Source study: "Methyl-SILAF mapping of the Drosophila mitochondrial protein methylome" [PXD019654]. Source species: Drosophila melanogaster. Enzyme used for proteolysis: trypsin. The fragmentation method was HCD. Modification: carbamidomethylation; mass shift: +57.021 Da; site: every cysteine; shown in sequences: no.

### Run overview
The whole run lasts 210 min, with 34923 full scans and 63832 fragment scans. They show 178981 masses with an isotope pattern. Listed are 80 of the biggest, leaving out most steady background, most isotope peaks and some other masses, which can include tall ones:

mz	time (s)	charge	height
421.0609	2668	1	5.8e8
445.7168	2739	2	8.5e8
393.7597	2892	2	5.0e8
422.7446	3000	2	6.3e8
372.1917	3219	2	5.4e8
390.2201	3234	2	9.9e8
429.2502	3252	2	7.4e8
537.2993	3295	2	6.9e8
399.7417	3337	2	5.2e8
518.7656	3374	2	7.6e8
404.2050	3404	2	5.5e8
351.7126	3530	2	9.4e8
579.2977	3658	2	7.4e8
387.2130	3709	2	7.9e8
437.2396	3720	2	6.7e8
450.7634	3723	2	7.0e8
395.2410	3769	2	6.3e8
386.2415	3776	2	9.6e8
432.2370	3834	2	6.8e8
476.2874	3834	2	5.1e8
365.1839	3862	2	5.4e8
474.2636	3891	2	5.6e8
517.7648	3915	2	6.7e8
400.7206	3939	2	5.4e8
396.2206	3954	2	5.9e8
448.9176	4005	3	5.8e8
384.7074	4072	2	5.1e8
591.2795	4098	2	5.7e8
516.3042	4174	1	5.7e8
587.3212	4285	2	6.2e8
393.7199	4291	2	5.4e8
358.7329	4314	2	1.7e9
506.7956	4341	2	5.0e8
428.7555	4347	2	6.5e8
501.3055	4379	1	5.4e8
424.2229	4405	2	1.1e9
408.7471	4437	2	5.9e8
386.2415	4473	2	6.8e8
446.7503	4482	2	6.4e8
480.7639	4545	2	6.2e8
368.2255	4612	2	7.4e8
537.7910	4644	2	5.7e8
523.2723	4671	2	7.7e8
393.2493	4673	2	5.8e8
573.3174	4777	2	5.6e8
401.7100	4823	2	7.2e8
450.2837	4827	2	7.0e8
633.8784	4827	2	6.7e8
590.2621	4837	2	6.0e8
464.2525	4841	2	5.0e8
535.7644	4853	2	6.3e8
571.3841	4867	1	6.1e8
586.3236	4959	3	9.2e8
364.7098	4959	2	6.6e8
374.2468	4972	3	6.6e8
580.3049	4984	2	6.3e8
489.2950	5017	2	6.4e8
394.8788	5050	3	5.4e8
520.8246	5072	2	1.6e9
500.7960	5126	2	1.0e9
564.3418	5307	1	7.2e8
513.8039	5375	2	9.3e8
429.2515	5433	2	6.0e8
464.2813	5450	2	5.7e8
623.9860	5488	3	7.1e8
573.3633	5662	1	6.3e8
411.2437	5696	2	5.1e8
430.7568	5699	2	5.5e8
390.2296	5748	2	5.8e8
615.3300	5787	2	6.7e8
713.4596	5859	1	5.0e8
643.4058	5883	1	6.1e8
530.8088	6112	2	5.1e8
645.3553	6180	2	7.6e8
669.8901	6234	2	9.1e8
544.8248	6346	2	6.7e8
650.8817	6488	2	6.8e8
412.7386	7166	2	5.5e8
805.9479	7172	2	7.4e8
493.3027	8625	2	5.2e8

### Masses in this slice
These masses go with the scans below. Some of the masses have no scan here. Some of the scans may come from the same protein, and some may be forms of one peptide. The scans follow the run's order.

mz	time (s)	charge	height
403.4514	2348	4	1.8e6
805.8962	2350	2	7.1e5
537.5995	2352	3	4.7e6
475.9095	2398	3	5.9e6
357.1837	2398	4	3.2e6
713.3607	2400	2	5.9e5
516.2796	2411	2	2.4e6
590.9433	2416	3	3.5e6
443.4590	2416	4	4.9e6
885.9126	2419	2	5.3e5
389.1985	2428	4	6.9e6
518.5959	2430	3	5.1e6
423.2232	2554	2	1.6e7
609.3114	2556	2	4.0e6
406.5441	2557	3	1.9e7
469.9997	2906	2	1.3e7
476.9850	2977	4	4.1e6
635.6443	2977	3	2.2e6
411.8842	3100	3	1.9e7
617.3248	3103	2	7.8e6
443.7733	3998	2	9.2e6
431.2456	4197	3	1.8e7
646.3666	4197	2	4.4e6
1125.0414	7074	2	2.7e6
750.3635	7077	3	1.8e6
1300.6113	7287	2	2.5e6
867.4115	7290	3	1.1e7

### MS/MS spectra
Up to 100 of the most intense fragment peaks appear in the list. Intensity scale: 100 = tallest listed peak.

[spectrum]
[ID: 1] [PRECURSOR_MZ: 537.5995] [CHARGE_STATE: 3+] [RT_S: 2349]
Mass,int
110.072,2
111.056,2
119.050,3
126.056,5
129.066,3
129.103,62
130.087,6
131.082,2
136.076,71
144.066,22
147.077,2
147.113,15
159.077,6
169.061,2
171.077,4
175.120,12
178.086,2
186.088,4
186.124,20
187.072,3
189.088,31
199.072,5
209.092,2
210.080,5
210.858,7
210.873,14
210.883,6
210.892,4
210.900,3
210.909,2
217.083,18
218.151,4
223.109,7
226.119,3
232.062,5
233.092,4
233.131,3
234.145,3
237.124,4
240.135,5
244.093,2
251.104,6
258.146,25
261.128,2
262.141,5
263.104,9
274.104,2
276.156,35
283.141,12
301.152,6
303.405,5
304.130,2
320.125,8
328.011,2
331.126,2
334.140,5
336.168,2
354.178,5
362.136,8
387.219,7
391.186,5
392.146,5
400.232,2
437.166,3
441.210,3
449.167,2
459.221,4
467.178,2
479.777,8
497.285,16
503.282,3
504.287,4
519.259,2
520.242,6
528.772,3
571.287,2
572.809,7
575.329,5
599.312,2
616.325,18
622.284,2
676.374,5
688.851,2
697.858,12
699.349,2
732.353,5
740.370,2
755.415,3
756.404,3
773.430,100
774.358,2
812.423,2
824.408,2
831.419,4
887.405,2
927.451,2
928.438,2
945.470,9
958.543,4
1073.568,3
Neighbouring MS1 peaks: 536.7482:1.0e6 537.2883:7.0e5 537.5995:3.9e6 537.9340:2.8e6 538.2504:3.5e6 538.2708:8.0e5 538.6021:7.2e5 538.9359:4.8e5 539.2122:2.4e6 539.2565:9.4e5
Possible peptides:
1. DTYSADGKPTASNKR (prob. 99%)
Source protein: Glutamine synthetase 1, mitochondrial (Gs1, P20477)
Matched peaks: 175.120: y1 | 504.287: y4 | 575.329: y5 | 676.374: y6 | 773.430: y7 | 387.219: y7^2 | 958.543: y9 | 479.777: y9^2 | 1073.568: y10 | 572.809: y11^2 | 616.325: y12^2 | 697.858: y13^2 | 217.083: b2 | 467.178: b4 | 400.232: y3-17 | 755.415: y7-18 | 756.404: y7-17 | 528.772: y10-17^2 | 688.851: y13-18^2 | 199.072: b2-18 | 362.136: b3-18 | 449.167: b4-18 | 189.088: a2 | 131.082: internal SA-28 | 159.077: internal SA | 186.124: internal GK | 187.072: internal AD | 223.109: internal YS-28 | 233.092: internal YS-18 | 244.093: internal ADG | 251.104: internal YS | 274.104: internal SAD | 301.152: internal DGK | 331.126: internal SADG | 437.166: internal YSAD | 136.076: imm. Y

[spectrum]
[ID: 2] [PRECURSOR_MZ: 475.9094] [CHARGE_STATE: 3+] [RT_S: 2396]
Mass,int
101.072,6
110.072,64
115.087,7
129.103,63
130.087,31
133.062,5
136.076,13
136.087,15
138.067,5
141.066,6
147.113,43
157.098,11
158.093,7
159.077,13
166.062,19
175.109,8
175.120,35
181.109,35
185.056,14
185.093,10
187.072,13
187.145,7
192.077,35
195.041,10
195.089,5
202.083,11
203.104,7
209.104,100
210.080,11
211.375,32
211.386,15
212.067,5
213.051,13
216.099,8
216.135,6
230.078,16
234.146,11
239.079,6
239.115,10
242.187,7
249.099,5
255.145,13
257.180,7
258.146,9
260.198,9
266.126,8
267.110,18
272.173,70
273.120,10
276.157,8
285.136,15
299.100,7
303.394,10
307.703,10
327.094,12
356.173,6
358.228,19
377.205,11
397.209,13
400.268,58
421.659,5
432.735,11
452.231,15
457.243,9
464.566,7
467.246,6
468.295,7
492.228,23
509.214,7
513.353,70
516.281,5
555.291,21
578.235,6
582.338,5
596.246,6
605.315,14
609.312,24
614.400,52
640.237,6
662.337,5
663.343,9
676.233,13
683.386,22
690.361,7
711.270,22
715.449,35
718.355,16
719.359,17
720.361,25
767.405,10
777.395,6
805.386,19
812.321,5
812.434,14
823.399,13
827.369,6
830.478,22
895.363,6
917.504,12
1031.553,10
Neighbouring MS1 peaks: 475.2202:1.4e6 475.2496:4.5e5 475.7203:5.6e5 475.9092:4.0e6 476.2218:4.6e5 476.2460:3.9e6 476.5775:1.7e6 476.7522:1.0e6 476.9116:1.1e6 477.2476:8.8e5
Possible peptides:
1. AHGENSDTTLKPR (prob. 99%)
Source protein: Glutamine synthetase 1, mitochondrial (Gs1, P20477)
Matched peaks: 175.120: y1 | 272.173: y2 | 400.268: y3 | 513.353: y4 | 257.180: y4^2 | 614.400: y5 | 307.703: y5^2 | 715.449: y6 | 358.228: y6^2 | 830.478: y7 | 917.504: y8 | 1031.553: y9 | 516.281: y9^2 | 609.312: y11^2 | 452.231: y12^3 | 209.104: b2 | 266.126: b3 | 509.214: b5 | 596.246: b6 | 711.270: b7 | 812.321: b8 | 158.093: y1-17 | 255.145: y2-17 | 578.235: b6-18 | 895.363: b9-18 | 181.109: a2 | 159.077: internal GE-28 | 175.109: internal TT-28 | 185.093: internal TT-18 | 187.072: internal GE | 195.089: internal HG | 202.083: internal NS | 203.104: internal TT | 242.187: internal LK | 110.072: imm. H

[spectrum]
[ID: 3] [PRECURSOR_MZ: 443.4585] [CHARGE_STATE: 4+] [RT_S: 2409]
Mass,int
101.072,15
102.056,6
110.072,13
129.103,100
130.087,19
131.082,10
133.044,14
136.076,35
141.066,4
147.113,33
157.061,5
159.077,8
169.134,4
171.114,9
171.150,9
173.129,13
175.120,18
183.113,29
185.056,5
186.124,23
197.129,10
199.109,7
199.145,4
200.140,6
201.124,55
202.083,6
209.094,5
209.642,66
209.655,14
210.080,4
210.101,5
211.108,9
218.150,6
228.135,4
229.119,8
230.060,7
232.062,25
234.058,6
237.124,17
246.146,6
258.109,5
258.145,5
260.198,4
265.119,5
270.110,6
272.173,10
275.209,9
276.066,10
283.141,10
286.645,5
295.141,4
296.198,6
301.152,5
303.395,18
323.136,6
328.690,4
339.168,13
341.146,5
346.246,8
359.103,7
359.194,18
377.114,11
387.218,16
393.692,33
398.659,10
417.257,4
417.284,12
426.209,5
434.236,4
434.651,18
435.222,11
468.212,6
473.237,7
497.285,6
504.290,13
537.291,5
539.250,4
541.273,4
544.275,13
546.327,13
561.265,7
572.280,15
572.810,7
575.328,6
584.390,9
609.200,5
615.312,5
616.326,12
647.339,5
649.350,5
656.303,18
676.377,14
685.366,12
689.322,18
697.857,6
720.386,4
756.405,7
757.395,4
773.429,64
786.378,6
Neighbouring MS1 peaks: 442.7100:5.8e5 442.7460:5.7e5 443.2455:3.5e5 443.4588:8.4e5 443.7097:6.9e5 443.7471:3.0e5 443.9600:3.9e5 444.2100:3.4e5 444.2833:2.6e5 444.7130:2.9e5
Relative to scan 1, the neutral mass is about 160.03 Da heavier. The peaks in common include scan 1's y4, y5, y6, y7, y7^2, y11^2, y12^2 and y13^2. Shifted by that mass: that scan's b2 to 377.114 (b3 here).
Possible peptides:
1. CDTYSADGKPTASNKR (prob. 99%)
Source protein: Glutamine synthetase 1, mitochondrial (Gs1, P20477)
Matched peaks: 175.120: y1 | 417.257: y3 | 504.290: y4 | 575.328: y5 | 676.377: y6 | 773.429: y7 | 387.218: y7^2 | 537.291: y10^2 | 572.810: y11^2 | 616.326: y12^2 | 697.857: y13^2 | 276.066: b2 | 377.114: b3 | 756.405: y7-17 | 359.103: b3-18 | 609.200: b5-18 | 133.044: a1 | 301.152: internal DGK | 136.076: imm. Y

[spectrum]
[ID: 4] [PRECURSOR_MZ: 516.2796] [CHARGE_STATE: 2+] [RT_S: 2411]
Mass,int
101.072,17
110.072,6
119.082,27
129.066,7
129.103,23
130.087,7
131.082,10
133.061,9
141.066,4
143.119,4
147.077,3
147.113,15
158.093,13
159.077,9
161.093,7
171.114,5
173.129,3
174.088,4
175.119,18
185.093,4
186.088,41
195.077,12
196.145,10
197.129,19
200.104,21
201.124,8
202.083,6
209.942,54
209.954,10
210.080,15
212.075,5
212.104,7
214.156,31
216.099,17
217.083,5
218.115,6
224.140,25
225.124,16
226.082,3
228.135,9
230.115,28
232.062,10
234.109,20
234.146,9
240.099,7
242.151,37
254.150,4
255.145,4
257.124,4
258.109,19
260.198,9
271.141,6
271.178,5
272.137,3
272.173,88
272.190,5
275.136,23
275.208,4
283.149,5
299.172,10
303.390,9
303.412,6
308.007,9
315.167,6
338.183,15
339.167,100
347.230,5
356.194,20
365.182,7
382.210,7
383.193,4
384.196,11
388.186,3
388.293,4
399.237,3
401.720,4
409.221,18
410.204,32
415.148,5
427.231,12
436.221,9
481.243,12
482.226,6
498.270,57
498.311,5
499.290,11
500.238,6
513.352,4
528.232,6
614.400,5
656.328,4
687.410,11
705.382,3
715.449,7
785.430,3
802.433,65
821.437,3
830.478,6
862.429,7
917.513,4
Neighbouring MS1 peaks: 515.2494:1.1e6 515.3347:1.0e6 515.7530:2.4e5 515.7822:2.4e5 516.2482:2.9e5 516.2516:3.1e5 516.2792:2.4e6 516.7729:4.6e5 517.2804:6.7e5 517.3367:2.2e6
Against scan 2, this peptide measures about 394.16 Da lighter. Recurring here: that scan's y1, y2, y4, y5, y6, y7 and y8. Shifted by that mass: that scan's b6 to 202.083 (b2 here).
Possible peptides:
1. NSDTTLKPR (prob. 90%)
Source protein: Glutamine synthetase 1, mitochondrial (Gs1, P20477)
Matched peaks: 175.119: y1 | 272.173: y2 | 513.352: y4 | 614.400: y5 | 715.449: y6 | 830.478: y7 | 917.513: y8 | 202.083: b2 | 158.093: y1-17 | 255.145: y2-17 | 174.088: a2

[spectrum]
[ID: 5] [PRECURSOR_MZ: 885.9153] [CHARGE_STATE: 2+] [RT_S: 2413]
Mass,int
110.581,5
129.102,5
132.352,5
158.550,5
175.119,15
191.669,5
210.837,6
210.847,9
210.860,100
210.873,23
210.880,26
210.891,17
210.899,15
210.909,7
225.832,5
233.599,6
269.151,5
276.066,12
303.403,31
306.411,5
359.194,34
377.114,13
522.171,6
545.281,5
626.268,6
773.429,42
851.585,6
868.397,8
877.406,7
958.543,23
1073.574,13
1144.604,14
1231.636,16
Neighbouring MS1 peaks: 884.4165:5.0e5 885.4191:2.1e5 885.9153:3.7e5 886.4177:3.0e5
The same neutral mass as scan 3, at another charge and at about the same time. Recurring here: that scan's b2, b3, y1 and y7.
Possible peptides:
1. CDTYSADGKPTASNKR (prob. 99%)
Source protein: Glutamine synthetase 1, mitochondrial (Gs1, P20477)
Matched peaks: 175.119: y1 | 773.429: y7 | 958.543: y9 | 1073.574: y10 | 1144.604: y11 | 1231.636: y12 | 276.066: b2 | 377.114: b3 | 522.171: b4-18

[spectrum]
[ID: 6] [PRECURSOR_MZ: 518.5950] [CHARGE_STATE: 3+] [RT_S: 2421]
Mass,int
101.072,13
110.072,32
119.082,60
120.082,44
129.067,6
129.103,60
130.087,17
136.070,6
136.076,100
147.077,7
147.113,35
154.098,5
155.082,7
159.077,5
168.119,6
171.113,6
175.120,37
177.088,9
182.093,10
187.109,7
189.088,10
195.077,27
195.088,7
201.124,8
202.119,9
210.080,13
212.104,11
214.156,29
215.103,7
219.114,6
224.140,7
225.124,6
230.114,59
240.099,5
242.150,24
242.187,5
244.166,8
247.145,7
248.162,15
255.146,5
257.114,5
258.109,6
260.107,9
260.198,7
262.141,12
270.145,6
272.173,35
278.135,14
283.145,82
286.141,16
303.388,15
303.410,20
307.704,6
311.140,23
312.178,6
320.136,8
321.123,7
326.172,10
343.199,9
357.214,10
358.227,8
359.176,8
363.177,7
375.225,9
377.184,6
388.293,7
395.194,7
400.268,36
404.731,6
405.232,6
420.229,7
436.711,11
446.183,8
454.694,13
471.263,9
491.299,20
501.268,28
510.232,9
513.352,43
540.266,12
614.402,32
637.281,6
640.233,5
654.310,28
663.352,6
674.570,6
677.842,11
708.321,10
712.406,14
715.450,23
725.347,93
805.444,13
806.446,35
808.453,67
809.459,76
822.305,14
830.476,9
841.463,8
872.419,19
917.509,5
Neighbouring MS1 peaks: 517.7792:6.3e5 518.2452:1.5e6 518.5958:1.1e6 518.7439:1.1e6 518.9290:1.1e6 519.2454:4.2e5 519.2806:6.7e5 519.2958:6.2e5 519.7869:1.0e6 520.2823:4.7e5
Relative to scan 2, the neutral mass is about 128.06 Da heavier. Shared peaks include that scan's y3, y4, y5, y5^2, y6, y6^2, y7 and y8.
Possible peptides:
1. QAHGENSDTTLKPR (prob. 99%)
Source protein: Glutamine synthetase 1, mitochondrial (Gs1, P20477)
Matched peaks: 175.120: y1 | 272.173: y2 | 400.268: y3 | 513.352: y4 | 614.402: y5 | 307.704: y5^2 | 715.450: y6 | 358.227: y6^2 | 830.476: y7 | 917.509: y8 | 677.842: y12^2 | 255.146: y2-17 | 182.093: b2-18 | 320.136: b3-17 | 822.305: b8-17 | 101.072: a1 | 110.072: imm. H

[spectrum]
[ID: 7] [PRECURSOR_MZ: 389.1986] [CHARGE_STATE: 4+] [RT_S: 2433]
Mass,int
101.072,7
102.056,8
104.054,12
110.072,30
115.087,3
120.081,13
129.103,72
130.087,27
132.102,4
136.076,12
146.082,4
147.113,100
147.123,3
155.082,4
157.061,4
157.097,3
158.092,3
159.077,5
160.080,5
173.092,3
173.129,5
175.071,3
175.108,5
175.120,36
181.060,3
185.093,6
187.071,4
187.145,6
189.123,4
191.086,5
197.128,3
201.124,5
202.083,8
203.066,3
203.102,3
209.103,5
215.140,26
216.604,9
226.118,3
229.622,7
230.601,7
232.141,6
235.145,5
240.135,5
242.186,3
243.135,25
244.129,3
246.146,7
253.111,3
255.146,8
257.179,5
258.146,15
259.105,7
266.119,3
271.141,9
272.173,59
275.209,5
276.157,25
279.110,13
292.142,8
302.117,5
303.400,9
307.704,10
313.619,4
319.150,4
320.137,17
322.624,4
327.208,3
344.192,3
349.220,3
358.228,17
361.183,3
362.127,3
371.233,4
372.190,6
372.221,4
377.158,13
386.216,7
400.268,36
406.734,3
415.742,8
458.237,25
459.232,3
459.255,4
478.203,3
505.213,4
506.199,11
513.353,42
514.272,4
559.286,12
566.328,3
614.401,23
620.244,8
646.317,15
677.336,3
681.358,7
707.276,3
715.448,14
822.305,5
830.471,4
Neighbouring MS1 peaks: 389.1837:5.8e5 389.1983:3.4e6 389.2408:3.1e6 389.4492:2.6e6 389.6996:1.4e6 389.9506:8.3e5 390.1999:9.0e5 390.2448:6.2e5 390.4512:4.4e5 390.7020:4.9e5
The same neutral mass as scan 6, in a different charge state and at about the same time. Recurring here: scan 6's y2, y3, y4, y5, y5^2, y6, y6^2 and y7.
Possible peptides:
1. QAHGENSDTTLKPR (prob. 99%)
Source protein: Glutamine synthetase 1, mitochondrial (Gs1, P20477)
Matched peaks: 175.120: y1 | 272.173: y2 | 400.268: y3 | 513.353: y4 | 257.179: y4^2 | 614.401: y5 | 307.704: y5^2 | 715.448: y6 | 358.228: y6^2 | 830.471: y7 | 415.742: y7^2 | 459.255: y8^2 | 158.092: y1-17 | 255.146: y2-17 | 349.220: y6-18^2 | 406.734: y7-18^2 | 319.150: b3-18 | 320.137: b3-17 | 160.080: b3-18^2 | 377.158: b4-17 | 505.213: b5-18 | 506.199: b5-17 | 253.111: b5-18^2 | 620.244: b6-17 | 707.276: b7-17 | 822.305: b8-17 | 101.072: a1 | 102.056: imm. E | 110.072: imm. H

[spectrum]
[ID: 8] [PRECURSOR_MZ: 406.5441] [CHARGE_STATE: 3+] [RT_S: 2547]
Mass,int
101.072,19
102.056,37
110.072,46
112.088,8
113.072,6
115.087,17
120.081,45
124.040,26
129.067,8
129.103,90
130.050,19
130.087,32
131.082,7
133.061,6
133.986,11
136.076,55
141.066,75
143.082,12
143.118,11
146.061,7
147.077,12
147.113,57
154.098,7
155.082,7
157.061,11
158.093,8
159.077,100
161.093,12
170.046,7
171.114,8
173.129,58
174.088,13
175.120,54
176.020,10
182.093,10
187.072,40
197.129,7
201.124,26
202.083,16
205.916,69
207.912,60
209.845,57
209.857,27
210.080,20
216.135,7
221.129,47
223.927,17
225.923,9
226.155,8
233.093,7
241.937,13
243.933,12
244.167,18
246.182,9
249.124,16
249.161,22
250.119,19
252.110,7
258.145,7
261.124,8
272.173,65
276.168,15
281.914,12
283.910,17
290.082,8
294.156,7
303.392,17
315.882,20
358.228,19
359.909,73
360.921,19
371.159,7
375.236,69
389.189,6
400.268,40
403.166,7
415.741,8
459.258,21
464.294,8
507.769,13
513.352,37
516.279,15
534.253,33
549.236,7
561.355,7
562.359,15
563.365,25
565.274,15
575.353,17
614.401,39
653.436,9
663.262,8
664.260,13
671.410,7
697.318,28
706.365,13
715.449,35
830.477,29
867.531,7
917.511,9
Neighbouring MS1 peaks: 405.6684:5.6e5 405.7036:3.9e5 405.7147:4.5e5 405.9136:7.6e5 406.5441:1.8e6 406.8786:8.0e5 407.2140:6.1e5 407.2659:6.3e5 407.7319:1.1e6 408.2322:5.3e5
Relative to scan 4, the neutral mass is about 186.07 Da heavier. The peaks in common include scan 4's y1, y2, y4, y5, y6, y7 and y8.
Possible peptides:
1. GENSDTTLKPR (prob. 99%)
Source protein: Glutamine synthetase 1, mitochondrial (Gs1, P20477)
Matched peaks: 175.120: y1 | 272.173: y2 | 400.268: y3 | 513.352: y4 | 614.401: y5 | 715.449: y6 | 358.228: y6^2 | 830.477: y7 | 415.741: y7^2 | 917.511: y8 | 459.258: y8^2 | 516.279: y9^2 | 187.072: b2 | 158.093: y1-17 | 507.769: y9-17^2 | 159.077: a2 | 102.056: imm. E | 112.088: imm. R-17

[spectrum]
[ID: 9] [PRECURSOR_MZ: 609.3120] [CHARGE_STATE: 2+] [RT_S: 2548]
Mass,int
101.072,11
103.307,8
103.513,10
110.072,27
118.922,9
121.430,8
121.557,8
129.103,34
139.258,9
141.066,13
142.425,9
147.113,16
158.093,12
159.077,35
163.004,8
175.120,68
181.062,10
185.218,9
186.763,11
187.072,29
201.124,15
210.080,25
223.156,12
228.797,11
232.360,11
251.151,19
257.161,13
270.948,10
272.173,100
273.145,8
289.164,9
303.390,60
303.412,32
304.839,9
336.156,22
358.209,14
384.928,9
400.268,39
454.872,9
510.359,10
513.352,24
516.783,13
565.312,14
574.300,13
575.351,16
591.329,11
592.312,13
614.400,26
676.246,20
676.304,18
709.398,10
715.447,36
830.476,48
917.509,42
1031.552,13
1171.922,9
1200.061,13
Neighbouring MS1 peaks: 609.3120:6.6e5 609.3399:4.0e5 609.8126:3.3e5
Same neutral mass as scan 8, at another charge and at about the same time. Recurring here: that scan's y1, y2, y3, y4, y5, y6, y7 and y8.
Possible peptides:
1. GENSDTTLKPR (prob. 99%)
Source protein: Glutamine synthetase 1, mitochondrial (Gs1, P20477)
Matched peaks: 175.120: y1 | 272.173: y2 | 400.268: y3 | 513.352: y4 | 614.400: y5 | 715.447: y6 | 830.476: y7 | 917.509: y8 | 1031.552: y9 | 187.072: b2 | 158.093: y1-17 | 159.077: a2

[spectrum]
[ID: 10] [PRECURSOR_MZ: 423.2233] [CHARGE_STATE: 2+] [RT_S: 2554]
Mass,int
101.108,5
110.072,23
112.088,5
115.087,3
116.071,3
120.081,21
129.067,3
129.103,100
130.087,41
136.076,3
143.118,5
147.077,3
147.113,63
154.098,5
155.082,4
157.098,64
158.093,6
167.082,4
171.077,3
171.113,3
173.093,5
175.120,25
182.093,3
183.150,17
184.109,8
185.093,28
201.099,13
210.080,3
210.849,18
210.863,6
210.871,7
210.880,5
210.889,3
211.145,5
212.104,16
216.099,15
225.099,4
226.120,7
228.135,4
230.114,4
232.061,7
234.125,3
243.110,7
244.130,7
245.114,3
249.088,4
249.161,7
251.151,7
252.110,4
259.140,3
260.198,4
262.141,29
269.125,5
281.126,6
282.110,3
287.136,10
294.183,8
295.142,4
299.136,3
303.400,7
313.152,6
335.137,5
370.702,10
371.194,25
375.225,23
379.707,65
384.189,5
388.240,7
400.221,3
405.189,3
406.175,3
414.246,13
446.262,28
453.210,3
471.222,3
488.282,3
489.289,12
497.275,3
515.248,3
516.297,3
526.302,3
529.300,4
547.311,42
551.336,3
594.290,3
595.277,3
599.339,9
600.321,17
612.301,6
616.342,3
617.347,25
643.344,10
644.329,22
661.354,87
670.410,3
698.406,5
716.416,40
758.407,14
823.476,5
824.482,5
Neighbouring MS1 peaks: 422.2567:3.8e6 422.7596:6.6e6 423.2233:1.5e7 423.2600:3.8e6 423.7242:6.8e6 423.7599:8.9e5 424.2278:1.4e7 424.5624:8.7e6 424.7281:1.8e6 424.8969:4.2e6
Possible peptides:
1. SPNTALDK (prob. 99%)
Source protein: Glutamine synthetase 1, mitochondrial (Gs1, P20477)
Matched peaks: 147.113: y1 | 262.141: y2 | 375.225: y3 | 446.262: y4 | 547.311: y5 | 661.354: y6 | 758.407: y7 | 379.707: y7^2 | 185.093: b2 | 299.136: b3 | 471.222: b5 | 129.103: y1-18 | 130.087: y1-17 | 244.130: y2-18 | 245.114: y2-17 | 529.300: y5-18 | 643.344: y6-18 | 644.329: y6-17 | 370.702: y7-18^2 | 371.194: y7-17^2 | 167.082: b2-18 | 281.126: b3-18 | 282.110: b3-17 | 453.210: b5-18 | 157.098: a2 | 155.082: internal TA-18 | 173.093: internal TA | 184.109: internal PN-28 | 212.104: internal PN | 216.099: internal NT | 269.125: internal NTA-18 | 287.136: internal NTA | 295.142: internal PNT-18 | 313.152: internal PNT | 384.189: internal PNTA | 400.221: internal NTAL | 497.275: internal PNTAL | 612.301: internal PNTALD | 101.108: imm. K

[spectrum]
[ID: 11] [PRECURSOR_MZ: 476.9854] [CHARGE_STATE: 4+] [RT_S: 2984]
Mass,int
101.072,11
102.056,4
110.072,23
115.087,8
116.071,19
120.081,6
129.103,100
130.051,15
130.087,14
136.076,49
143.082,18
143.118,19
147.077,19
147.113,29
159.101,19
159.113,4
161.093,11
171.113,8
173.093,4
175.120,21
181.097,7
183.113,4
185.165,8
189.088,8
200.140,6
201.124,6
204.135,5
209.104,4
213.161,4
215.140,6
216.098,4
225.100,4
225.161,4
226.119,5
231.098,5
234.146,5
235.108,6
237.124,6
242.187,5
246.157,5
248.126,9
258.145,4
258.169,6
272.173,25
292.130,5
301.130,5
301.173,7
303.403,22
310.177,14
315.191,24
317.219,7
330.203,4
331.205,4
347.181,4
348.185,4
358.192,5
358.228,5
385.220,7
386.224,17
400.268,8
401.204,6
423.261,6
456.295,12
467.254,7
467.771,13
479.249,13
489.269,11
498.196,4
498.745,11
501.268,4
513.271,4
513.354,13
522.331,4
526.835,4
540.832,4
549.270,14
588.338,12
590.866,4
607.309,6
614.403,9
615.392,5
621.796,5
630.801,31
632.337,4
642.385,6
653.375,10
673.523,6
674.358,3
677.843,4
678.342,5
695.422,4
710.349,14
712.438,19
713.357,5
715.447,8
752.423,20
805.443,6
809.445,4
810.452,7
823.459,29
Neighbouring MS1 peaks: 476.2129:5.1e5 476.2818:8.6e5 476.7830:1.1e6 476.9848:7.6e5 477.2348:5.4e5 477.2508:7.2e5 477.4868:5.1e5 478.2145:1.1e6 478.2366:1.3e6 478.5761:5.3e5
Relative to scan 7, this peptide measures about 351.15 Da heavier. The peaks in common include that scan's y1, y2, y3, y4, y5, y6 and y6^2.
Possible peptides:
1. STYQAHGENSDTTLKPR (prob. 98%)
Source protein: Glutamine synthetase 1, mitochondrial (Gs1, P20477)
Matched peaks: 175.120: y1 | 272.173: y2 | 400.268: y3 | 513.354: y4 | 614.403: y5 | 715.447: y6 | 358.228: y6^2 | 677.843: y12^2 | 713.357: y13^2 | 189.088: b2 | 161.093: a2 | 101.072: imm. Q | 102.056: imm. E | 110.072: imm. H | 136.076: imm. Y | 678.342: y12^2+i

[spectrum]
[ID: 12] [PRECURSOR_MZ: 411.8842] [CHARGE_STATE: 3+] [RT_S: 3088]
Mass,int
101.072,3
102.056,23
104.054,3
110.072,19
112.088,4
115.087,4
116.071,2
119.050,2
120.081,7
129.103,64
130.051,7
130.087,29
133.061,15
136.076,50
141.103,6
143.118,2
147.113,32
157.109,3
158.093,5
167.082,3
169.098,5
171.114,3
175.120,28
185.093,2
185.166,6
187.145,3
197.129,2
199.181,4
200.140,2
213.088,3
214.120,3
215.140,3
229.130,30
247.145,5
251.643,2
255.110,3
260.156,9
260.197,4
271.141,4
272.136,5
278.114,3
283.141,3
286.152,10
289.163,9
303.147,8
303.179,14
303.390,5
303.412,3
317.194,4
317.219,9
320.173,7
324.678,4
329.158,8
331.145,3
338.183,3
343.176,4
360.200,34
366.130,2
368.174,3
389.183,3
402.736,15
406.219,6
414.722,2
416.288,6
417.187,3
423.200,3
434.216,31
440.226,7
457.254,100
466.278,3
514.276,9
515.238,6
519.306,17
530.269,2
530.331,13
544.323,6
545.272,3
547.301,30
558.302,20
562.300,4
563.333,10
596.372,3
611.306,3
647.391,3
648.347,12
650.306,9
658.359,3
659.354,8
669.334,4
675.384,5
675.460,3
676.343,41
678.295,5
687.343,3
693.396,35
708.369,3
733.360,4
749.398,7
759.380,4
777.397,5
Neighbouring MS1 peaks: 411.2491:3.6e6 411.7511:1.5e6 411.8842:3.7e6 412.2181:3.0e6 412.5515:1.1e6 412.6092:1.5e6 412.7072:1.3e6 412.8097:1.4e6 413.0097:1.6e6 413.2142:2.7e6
Possible peptides:
1. YRNLETPANR (prob. 99%)
Source protein: Glutamine synthetase 1, mitochondrial (Gs1, P20477)
Matched peaks: 175.120: y1 | 289.163: y2 | 360.200: y3 | 457.254: y4 | 229.130: y4^2 | 558.302: y5 | 687.343: y6 | 320.173: b2 | 434.216: b3 | 547.301: b4 | 676.343: b5 | 777.397: b6 | 530.269: b9^2 | 157.109: y1-18 | 158.093: y1-17 | 272.136: y2-17 | 343.176: y3-17 | 440.226: y4-17 | 271.141: y5-17^2 | 669.334: y6-18 | 303.147: b2-17 | 417.187: b3-17 | 759.380: b6-18 | 406.219: a3 | 519.306: a4 | 648.347: a5 | 749.398: a6 | 141.103: internal PA-28 | 169.098: internal PA | 283.141: internal PAN | 102.056: imm. E | 112.088: imm. R-17 | 136.076: imm. Y
Likely also present: KYNVGIK (2+), giving 147.113: y1 | 260.197: y2 | 317.219: y3 | 416.288: y4 | 530.331: y5 | 562.300: b5 | 675.384: b6 | 693.396: y6

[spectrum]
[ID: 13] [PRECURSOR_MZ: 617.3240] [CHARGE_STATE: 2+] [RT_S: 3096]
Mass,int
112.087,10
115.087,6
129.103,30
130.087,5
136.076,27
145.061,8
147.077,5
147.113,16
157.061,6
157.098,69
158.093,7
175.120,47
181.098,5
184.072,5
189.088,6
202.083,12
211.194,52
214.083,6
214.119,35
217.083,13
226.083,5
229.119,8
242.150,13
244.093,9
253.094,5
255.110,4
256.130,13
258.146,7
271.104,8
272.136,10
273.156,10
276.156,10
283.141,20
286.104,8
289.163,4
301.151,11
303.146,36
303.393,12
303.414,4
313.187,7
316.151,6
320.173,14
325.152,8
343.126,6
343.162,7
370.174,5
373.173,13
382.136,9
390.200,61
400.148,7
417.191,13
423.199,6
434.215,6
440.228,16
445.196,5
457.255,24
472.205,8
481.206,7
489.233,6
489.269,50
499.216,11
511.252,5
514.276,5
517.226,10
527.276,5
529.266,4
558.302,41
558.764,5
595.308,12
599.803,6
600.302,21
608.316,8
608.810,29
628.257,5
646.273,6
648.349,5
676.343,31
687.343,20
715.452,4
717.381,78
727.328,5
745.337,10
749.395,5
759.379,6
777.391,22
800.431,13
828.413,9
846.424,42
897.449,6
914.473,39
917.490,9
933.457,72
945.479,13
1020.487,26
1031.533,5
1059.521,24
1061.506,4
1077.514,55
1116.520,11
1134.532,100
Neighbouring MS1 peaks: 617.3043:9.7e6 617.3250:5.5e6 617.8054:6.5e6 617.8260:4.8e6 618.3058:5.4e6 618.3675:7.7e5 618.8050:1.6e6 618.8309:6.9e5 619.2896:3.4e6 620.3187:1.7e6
The same neutral mass as scan 12, at another charge and at about the same time. Shared peaks include that scan's b3, b5, b6, y1, y2, y4, y5 and y6.
Possible peptides:
1. YRNLETPANR (prob. 99%)
Source protein: Glutamine synthetase 1, mitochondrial (Gs1, P20477)
Matched peaks: 175.120: y1 | 289.163: y2 | 457.255: y4 | 558.302: y5 | 687.343: y6 | 800.431: y7 | 914.473: y8 | 320.173: b2 | 434.215: b3 | 676.343: b5 | 777.391: b6 | 945.479: b8 | 1059.521: b9 | 158.093: y1-17 | 272.136: y2-17 | 440.228: y4-17 | 897.449: y8-17 | 527.276: y9-17^2 | 303.146: b2-17 | 417.191: b3-17 | 759.379: b6-18 | 648.349: a5 | 749.395: a6 | 917.490: a8 | 1031.533: a9 | 608.316: precursor-18^2 | 608.810: precursor-17^2 | 283.141: internal PAN | 112.087: imm. R-17 | 136.076: imm. Y
Likely also present: VGGSSEVEVNEK (2+), giving 147.113: y1 | 157.098: b2 | 214.119: b3 | 276.156: y2 | 301.151: b4 | 390.200: y3 | 489.269: y4 | 517.226: b6 | 717.381: y6 | 745.337: b8 | 846.424: y7 | 933.457: y8 | 1020.487: y9 | 1077.514: y10 | 1134.532: y11

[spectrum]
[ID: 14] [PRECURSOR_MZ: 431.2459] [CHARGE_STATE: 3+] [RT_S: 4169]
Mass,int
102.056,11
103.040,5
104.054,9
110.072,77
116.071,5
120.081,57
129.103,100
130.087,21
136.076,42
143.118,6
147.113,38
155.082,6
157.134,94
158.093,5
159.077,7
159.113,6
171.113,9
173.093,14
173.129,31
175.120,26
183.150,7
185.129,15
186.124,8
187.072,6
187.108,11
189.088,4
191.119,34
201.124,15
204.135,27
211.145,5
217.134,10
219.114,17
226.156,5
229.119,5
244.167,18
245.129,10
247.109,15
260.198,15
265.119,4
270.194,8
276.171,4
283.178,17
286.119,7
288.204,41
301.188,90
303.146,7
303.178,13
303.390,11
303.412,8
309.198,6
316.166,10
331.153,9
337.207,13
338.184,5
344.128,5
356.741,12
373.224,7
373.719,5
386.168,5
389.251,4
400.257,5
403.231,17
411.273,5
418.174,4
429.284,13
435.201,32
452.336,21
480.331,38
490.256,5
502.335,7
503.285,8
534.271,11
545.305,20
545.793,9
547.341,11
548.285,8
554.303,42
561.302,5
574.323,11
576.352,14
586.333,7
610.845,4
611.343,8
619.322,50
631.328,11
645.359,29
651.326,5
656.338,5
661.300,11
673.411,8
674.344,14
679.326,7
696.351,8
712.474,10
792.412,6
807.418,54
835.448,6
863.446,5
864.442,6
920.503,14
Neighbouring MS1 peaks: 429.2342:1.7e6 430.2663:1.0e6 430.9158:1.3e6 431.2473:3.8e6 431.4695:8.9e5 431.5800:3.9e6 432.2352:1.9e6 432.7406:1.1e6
Possible peptides:
1. AIYRDPFKPGK (prob. 99%)
Source protein: Glutamine synthetase 1, mitochondrial (Gs1, P20477)
Matched peaks: 147.113: y1 | 204.135: y2 | 301.188: y3 | 429.284: y4 | 576.352: y5 | 673.411: y6 | 337.207: y6^2 | 554.303: y9^2 | 610.845: y10^2 | 185.129: b2 | 619.322: b5 | 863.446: b7 | 129.103: y1-18 | 130.087: y1-17 | 186.124: y2-18 | 187.108: y2-17 | 283.178: y3-18 | 411.273: y4-18 | 545.793: y9-17^2 | 157.134: a2 | 835.448: a7 | 373.224: internal PFK | 435.201: internal YRD | 548.285: internal IYRD | 120.081: imm. F | 136.076: imm. Y

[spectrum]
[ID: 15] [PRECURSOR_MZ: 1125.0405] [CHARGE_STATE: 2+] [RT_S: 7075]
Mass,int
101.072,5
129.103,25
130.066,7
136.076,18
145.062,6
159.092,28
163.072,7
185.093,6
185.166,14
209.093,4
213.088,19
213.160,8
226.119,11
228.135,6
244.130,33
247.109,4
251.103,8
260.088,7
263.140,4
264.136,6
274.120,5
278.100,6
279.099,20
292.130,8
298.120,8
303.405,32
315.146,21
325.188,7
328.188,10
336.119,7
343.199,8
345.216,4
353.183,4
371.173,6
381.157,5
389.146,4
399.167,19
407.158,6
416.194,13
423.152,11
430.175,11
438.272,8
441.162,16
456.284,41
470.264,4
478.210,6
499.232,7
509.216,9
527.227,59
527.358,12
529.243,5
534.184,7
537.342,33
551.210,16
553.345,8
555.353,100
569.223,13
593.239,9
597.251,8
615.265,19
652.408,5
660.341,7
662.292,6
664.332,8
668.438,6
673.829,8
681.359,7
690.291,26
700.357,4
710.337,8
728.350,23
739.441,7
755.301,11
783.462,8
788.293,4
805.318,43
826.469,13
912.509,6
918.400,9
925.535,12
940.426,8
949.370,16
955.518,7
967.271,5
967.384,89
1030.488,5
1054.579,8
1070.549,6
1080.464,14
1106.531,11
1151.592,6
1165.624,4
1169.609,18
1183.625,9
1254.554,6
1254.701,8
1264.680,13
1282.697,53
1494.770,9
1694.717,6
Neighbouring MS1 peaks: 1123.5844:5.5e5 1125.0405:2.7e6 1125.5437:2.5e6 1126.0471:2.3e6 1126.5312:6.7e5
Possible peptides:
1. VLDKVPSSVEDLPDWQYDGS (prob. 99%)
Source protein: Glutamine synthetase 1, mitochondrial (Gs1, P20477)
Matched peaks: 163.072: y2 | 278.100: y3 | 441.162: y4 | 569.223: y5 | 755.301: y6 | 967.384: y8 | 1080.464: y9 | 1694.717: y15 | 213.160: b2 | 328.188: b3 | 456.284: b4 | 555.353: b5 | 652.408: b6 | 739.441: b7 | 826.469: b8 | 925.535: b9 | 1054.579: b10 | 1169.609: b11 | 1282.697: b12 | 1494.770: b14 | 145.062: y2-18 | 260.088: y3-18 | 423.152: y4-18 | 551.210: y5-18 | 949.370: y8-18 | 438.272: b4-18 | 537.342: b5-18 | 1151.592: b11-18 | 1264.680: b12-18 | 185.166: a2 | 527.358: a5 | 1254.701: a12 | 185.093: internal PS | 213.088: internal PD | 244.130: internal DK | 251.103: internal YD-28 | 264.136: internal QY-28 | 279.099: internal YD | 292.130: internal QY | 315.146: internal WQ | 336.119: internal YDG | 343.199: internal DKV | 399.167: internal PDW | 407.158: internal QYD | 430.175: internal DWQ | 478.210: internal WQY | 527.227: internal PDWQ | 593.239: internal DWQY | 615.265: internal PSSVED | 690.291: internal PDWQY | 805.318: internal PDWQYD | 101.072: imm. Q | 136.076: imm. Y | 159.092: imm. W

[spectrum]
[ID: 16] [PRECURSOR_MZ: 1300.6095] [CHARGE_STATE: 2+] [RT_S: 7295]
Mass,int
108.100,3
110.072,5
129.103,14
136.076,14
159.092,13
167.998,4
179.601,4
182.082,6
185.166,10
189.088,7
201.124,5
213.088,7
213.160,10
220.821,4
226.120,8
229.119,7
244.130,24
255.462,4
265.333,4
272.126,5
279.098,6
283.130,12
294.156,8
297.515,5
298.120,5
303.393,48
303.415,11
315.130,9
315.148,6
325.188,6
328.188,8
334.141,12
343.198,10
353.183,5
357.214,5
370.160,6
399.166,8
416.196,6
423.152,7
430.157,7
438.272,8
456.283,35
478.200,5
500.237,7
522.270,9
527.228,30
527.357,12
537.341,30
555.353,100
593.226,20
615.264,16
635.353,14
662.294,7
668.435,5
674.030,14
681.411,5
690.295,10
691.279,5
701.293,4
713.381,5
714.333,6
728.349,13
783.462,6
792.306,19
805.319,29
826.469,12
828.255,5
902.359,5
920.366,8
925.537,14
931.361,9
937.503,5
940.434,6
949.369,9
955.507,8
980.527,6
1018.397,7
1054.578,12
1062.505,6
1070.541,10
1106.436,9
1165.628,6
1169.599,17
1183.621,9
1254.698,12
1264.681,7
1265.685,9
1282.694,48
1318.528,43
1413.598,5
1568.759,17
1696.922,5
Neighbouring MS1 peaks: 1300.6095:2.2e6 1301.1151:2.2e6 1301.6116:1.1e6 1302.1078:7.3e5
Against scan 15, this peptide measures about 351.14 Da heavier. Shared peaks include that scan's b3, b4, b5, b8, b9, b10, b11 and b12. Shifted by that mass: that scan's y4 to 792.306 (y7 here), y5 to 920.366 (y8 here), y6 to 1106.436 (y9 here), y8 to 1318.528 (y11 here).
Possible peptides:
1. VLDKVPSSVEDLPDWQYDGSSTY (prob. 99%)
Source protein: Glutamine synthetase 1, mitochondrial (Gs1, P20477)
Matched peaks: 182.082: y1 | 283.130: y2 | 370.160: y3 | 792.306: y7 | 920.366: y8 | 1106.436: y9 | 1318.528: y11 | 213.160: b2 | 328.188: b3 | 456.283: b4 | 555.353: b5 | 826.469: b8 | 925.537: b9 | 1054.578: b10 | 1169.599: b11 | 1282.694: b12 | 902.359: y8-18 | 1413.598: y12-18 | 438.272: b4-18 | 537.341: b5-18 | 1264.681: b12-18 | 185.166: a2 | 527.357: a5 | 1254.698: a12 | 189.088: internal ST | 201.124: internal LD-28 | 213.088: internal PD | 229.119: internal LD | 244.130: internal DK | 272.126: internal PSS | 279.098: internal YD | 315.148: internal WQ | 343.198: internal DKV | 357.214: internal LDK | 399.166: internal PDW | 423.152: internal YDGS | 500.237: internal PSSVE | 527.228: internal PDWQ | 615.264: internal PSSVED | 690.295: internal PDWQY | 805.319: internal PDWQYD | 136.076: imm. Y | 159.092: imm. W | 1265.685: b12-18+i

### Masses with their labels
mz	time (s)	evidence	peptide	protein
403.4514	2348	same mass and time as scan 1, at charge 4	DTYSADGKPTASNKR	Gs1
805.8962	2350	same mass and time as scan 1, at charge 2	DTYSADGKPTASNKR	Gs1
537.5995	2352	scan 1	DTYSADGKPTASNKR	Gs1
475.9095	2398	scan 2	AHGENSDTTLKPR	Gs1
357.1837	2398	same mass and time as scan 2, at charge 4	AHGENSDTTLKPR	Gs1
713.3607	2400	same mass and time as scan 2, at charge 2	AHGENSDTTLKPR	Gs1
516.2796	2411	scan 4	NSDTTLKPR	Gs1
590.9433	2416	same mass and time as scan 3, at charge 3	CDTYSADGKPTASNKR	Gs1
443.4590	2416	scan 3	CDTYSADGKPTASNKR	Gs1
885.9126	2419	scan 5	CDTYSADGKPTASNKR	Gs1
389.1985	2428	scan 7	QAHGENSDTTLKPR	Gs1
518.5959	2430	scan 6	QAHGENSDTTLKPR	Gs1
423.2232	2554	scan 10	SPNTALDK	Gs1
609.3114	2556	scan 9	GENSDTTLKPR	Gs1
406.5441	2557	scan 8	GENSDTTLKPR	Gs1
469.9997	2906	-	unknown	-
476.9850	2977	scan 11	STYQAHGENSDTTLKPR	Gs1
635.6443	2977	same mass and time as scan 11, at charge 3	STYQAHGENSDTTLKPR	Gs1
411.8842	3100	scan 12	YRNLETPANR	Gs1
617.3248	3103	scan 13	YRNLETPANR	Gs1
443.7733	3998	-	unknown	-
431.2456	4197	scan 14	AIYRDPFKPGK	Gs1
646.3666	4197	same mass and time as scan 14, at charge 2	AIYRDPFKPGK	Gs1
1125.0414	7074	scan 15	VLDKVPSSVEDLPDWQYDGS	Gs1
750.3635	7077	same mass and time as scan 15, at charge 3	VLDKVPSSVEDLPDWQYDGS	Gs1
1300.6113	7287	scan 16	VLDKVPSSVEDLPDWQYDGSSTY	Gs1
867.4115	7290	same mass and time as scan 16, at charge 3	VLDKVPSSVEDLPDWQYDGSSTY	Gs1

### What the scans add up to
- Scans 1, 2, 3, 4, 5, 6, 7, 8, 9, 10, 11, 12, 13, 14, 15 and 16: 12 peptides of Glutamine synthetase 1, mitochondrial (Gs1, P20477). These scans cover residues 39-46, 52-61, 82-129 and 136-151 of its 399 residues.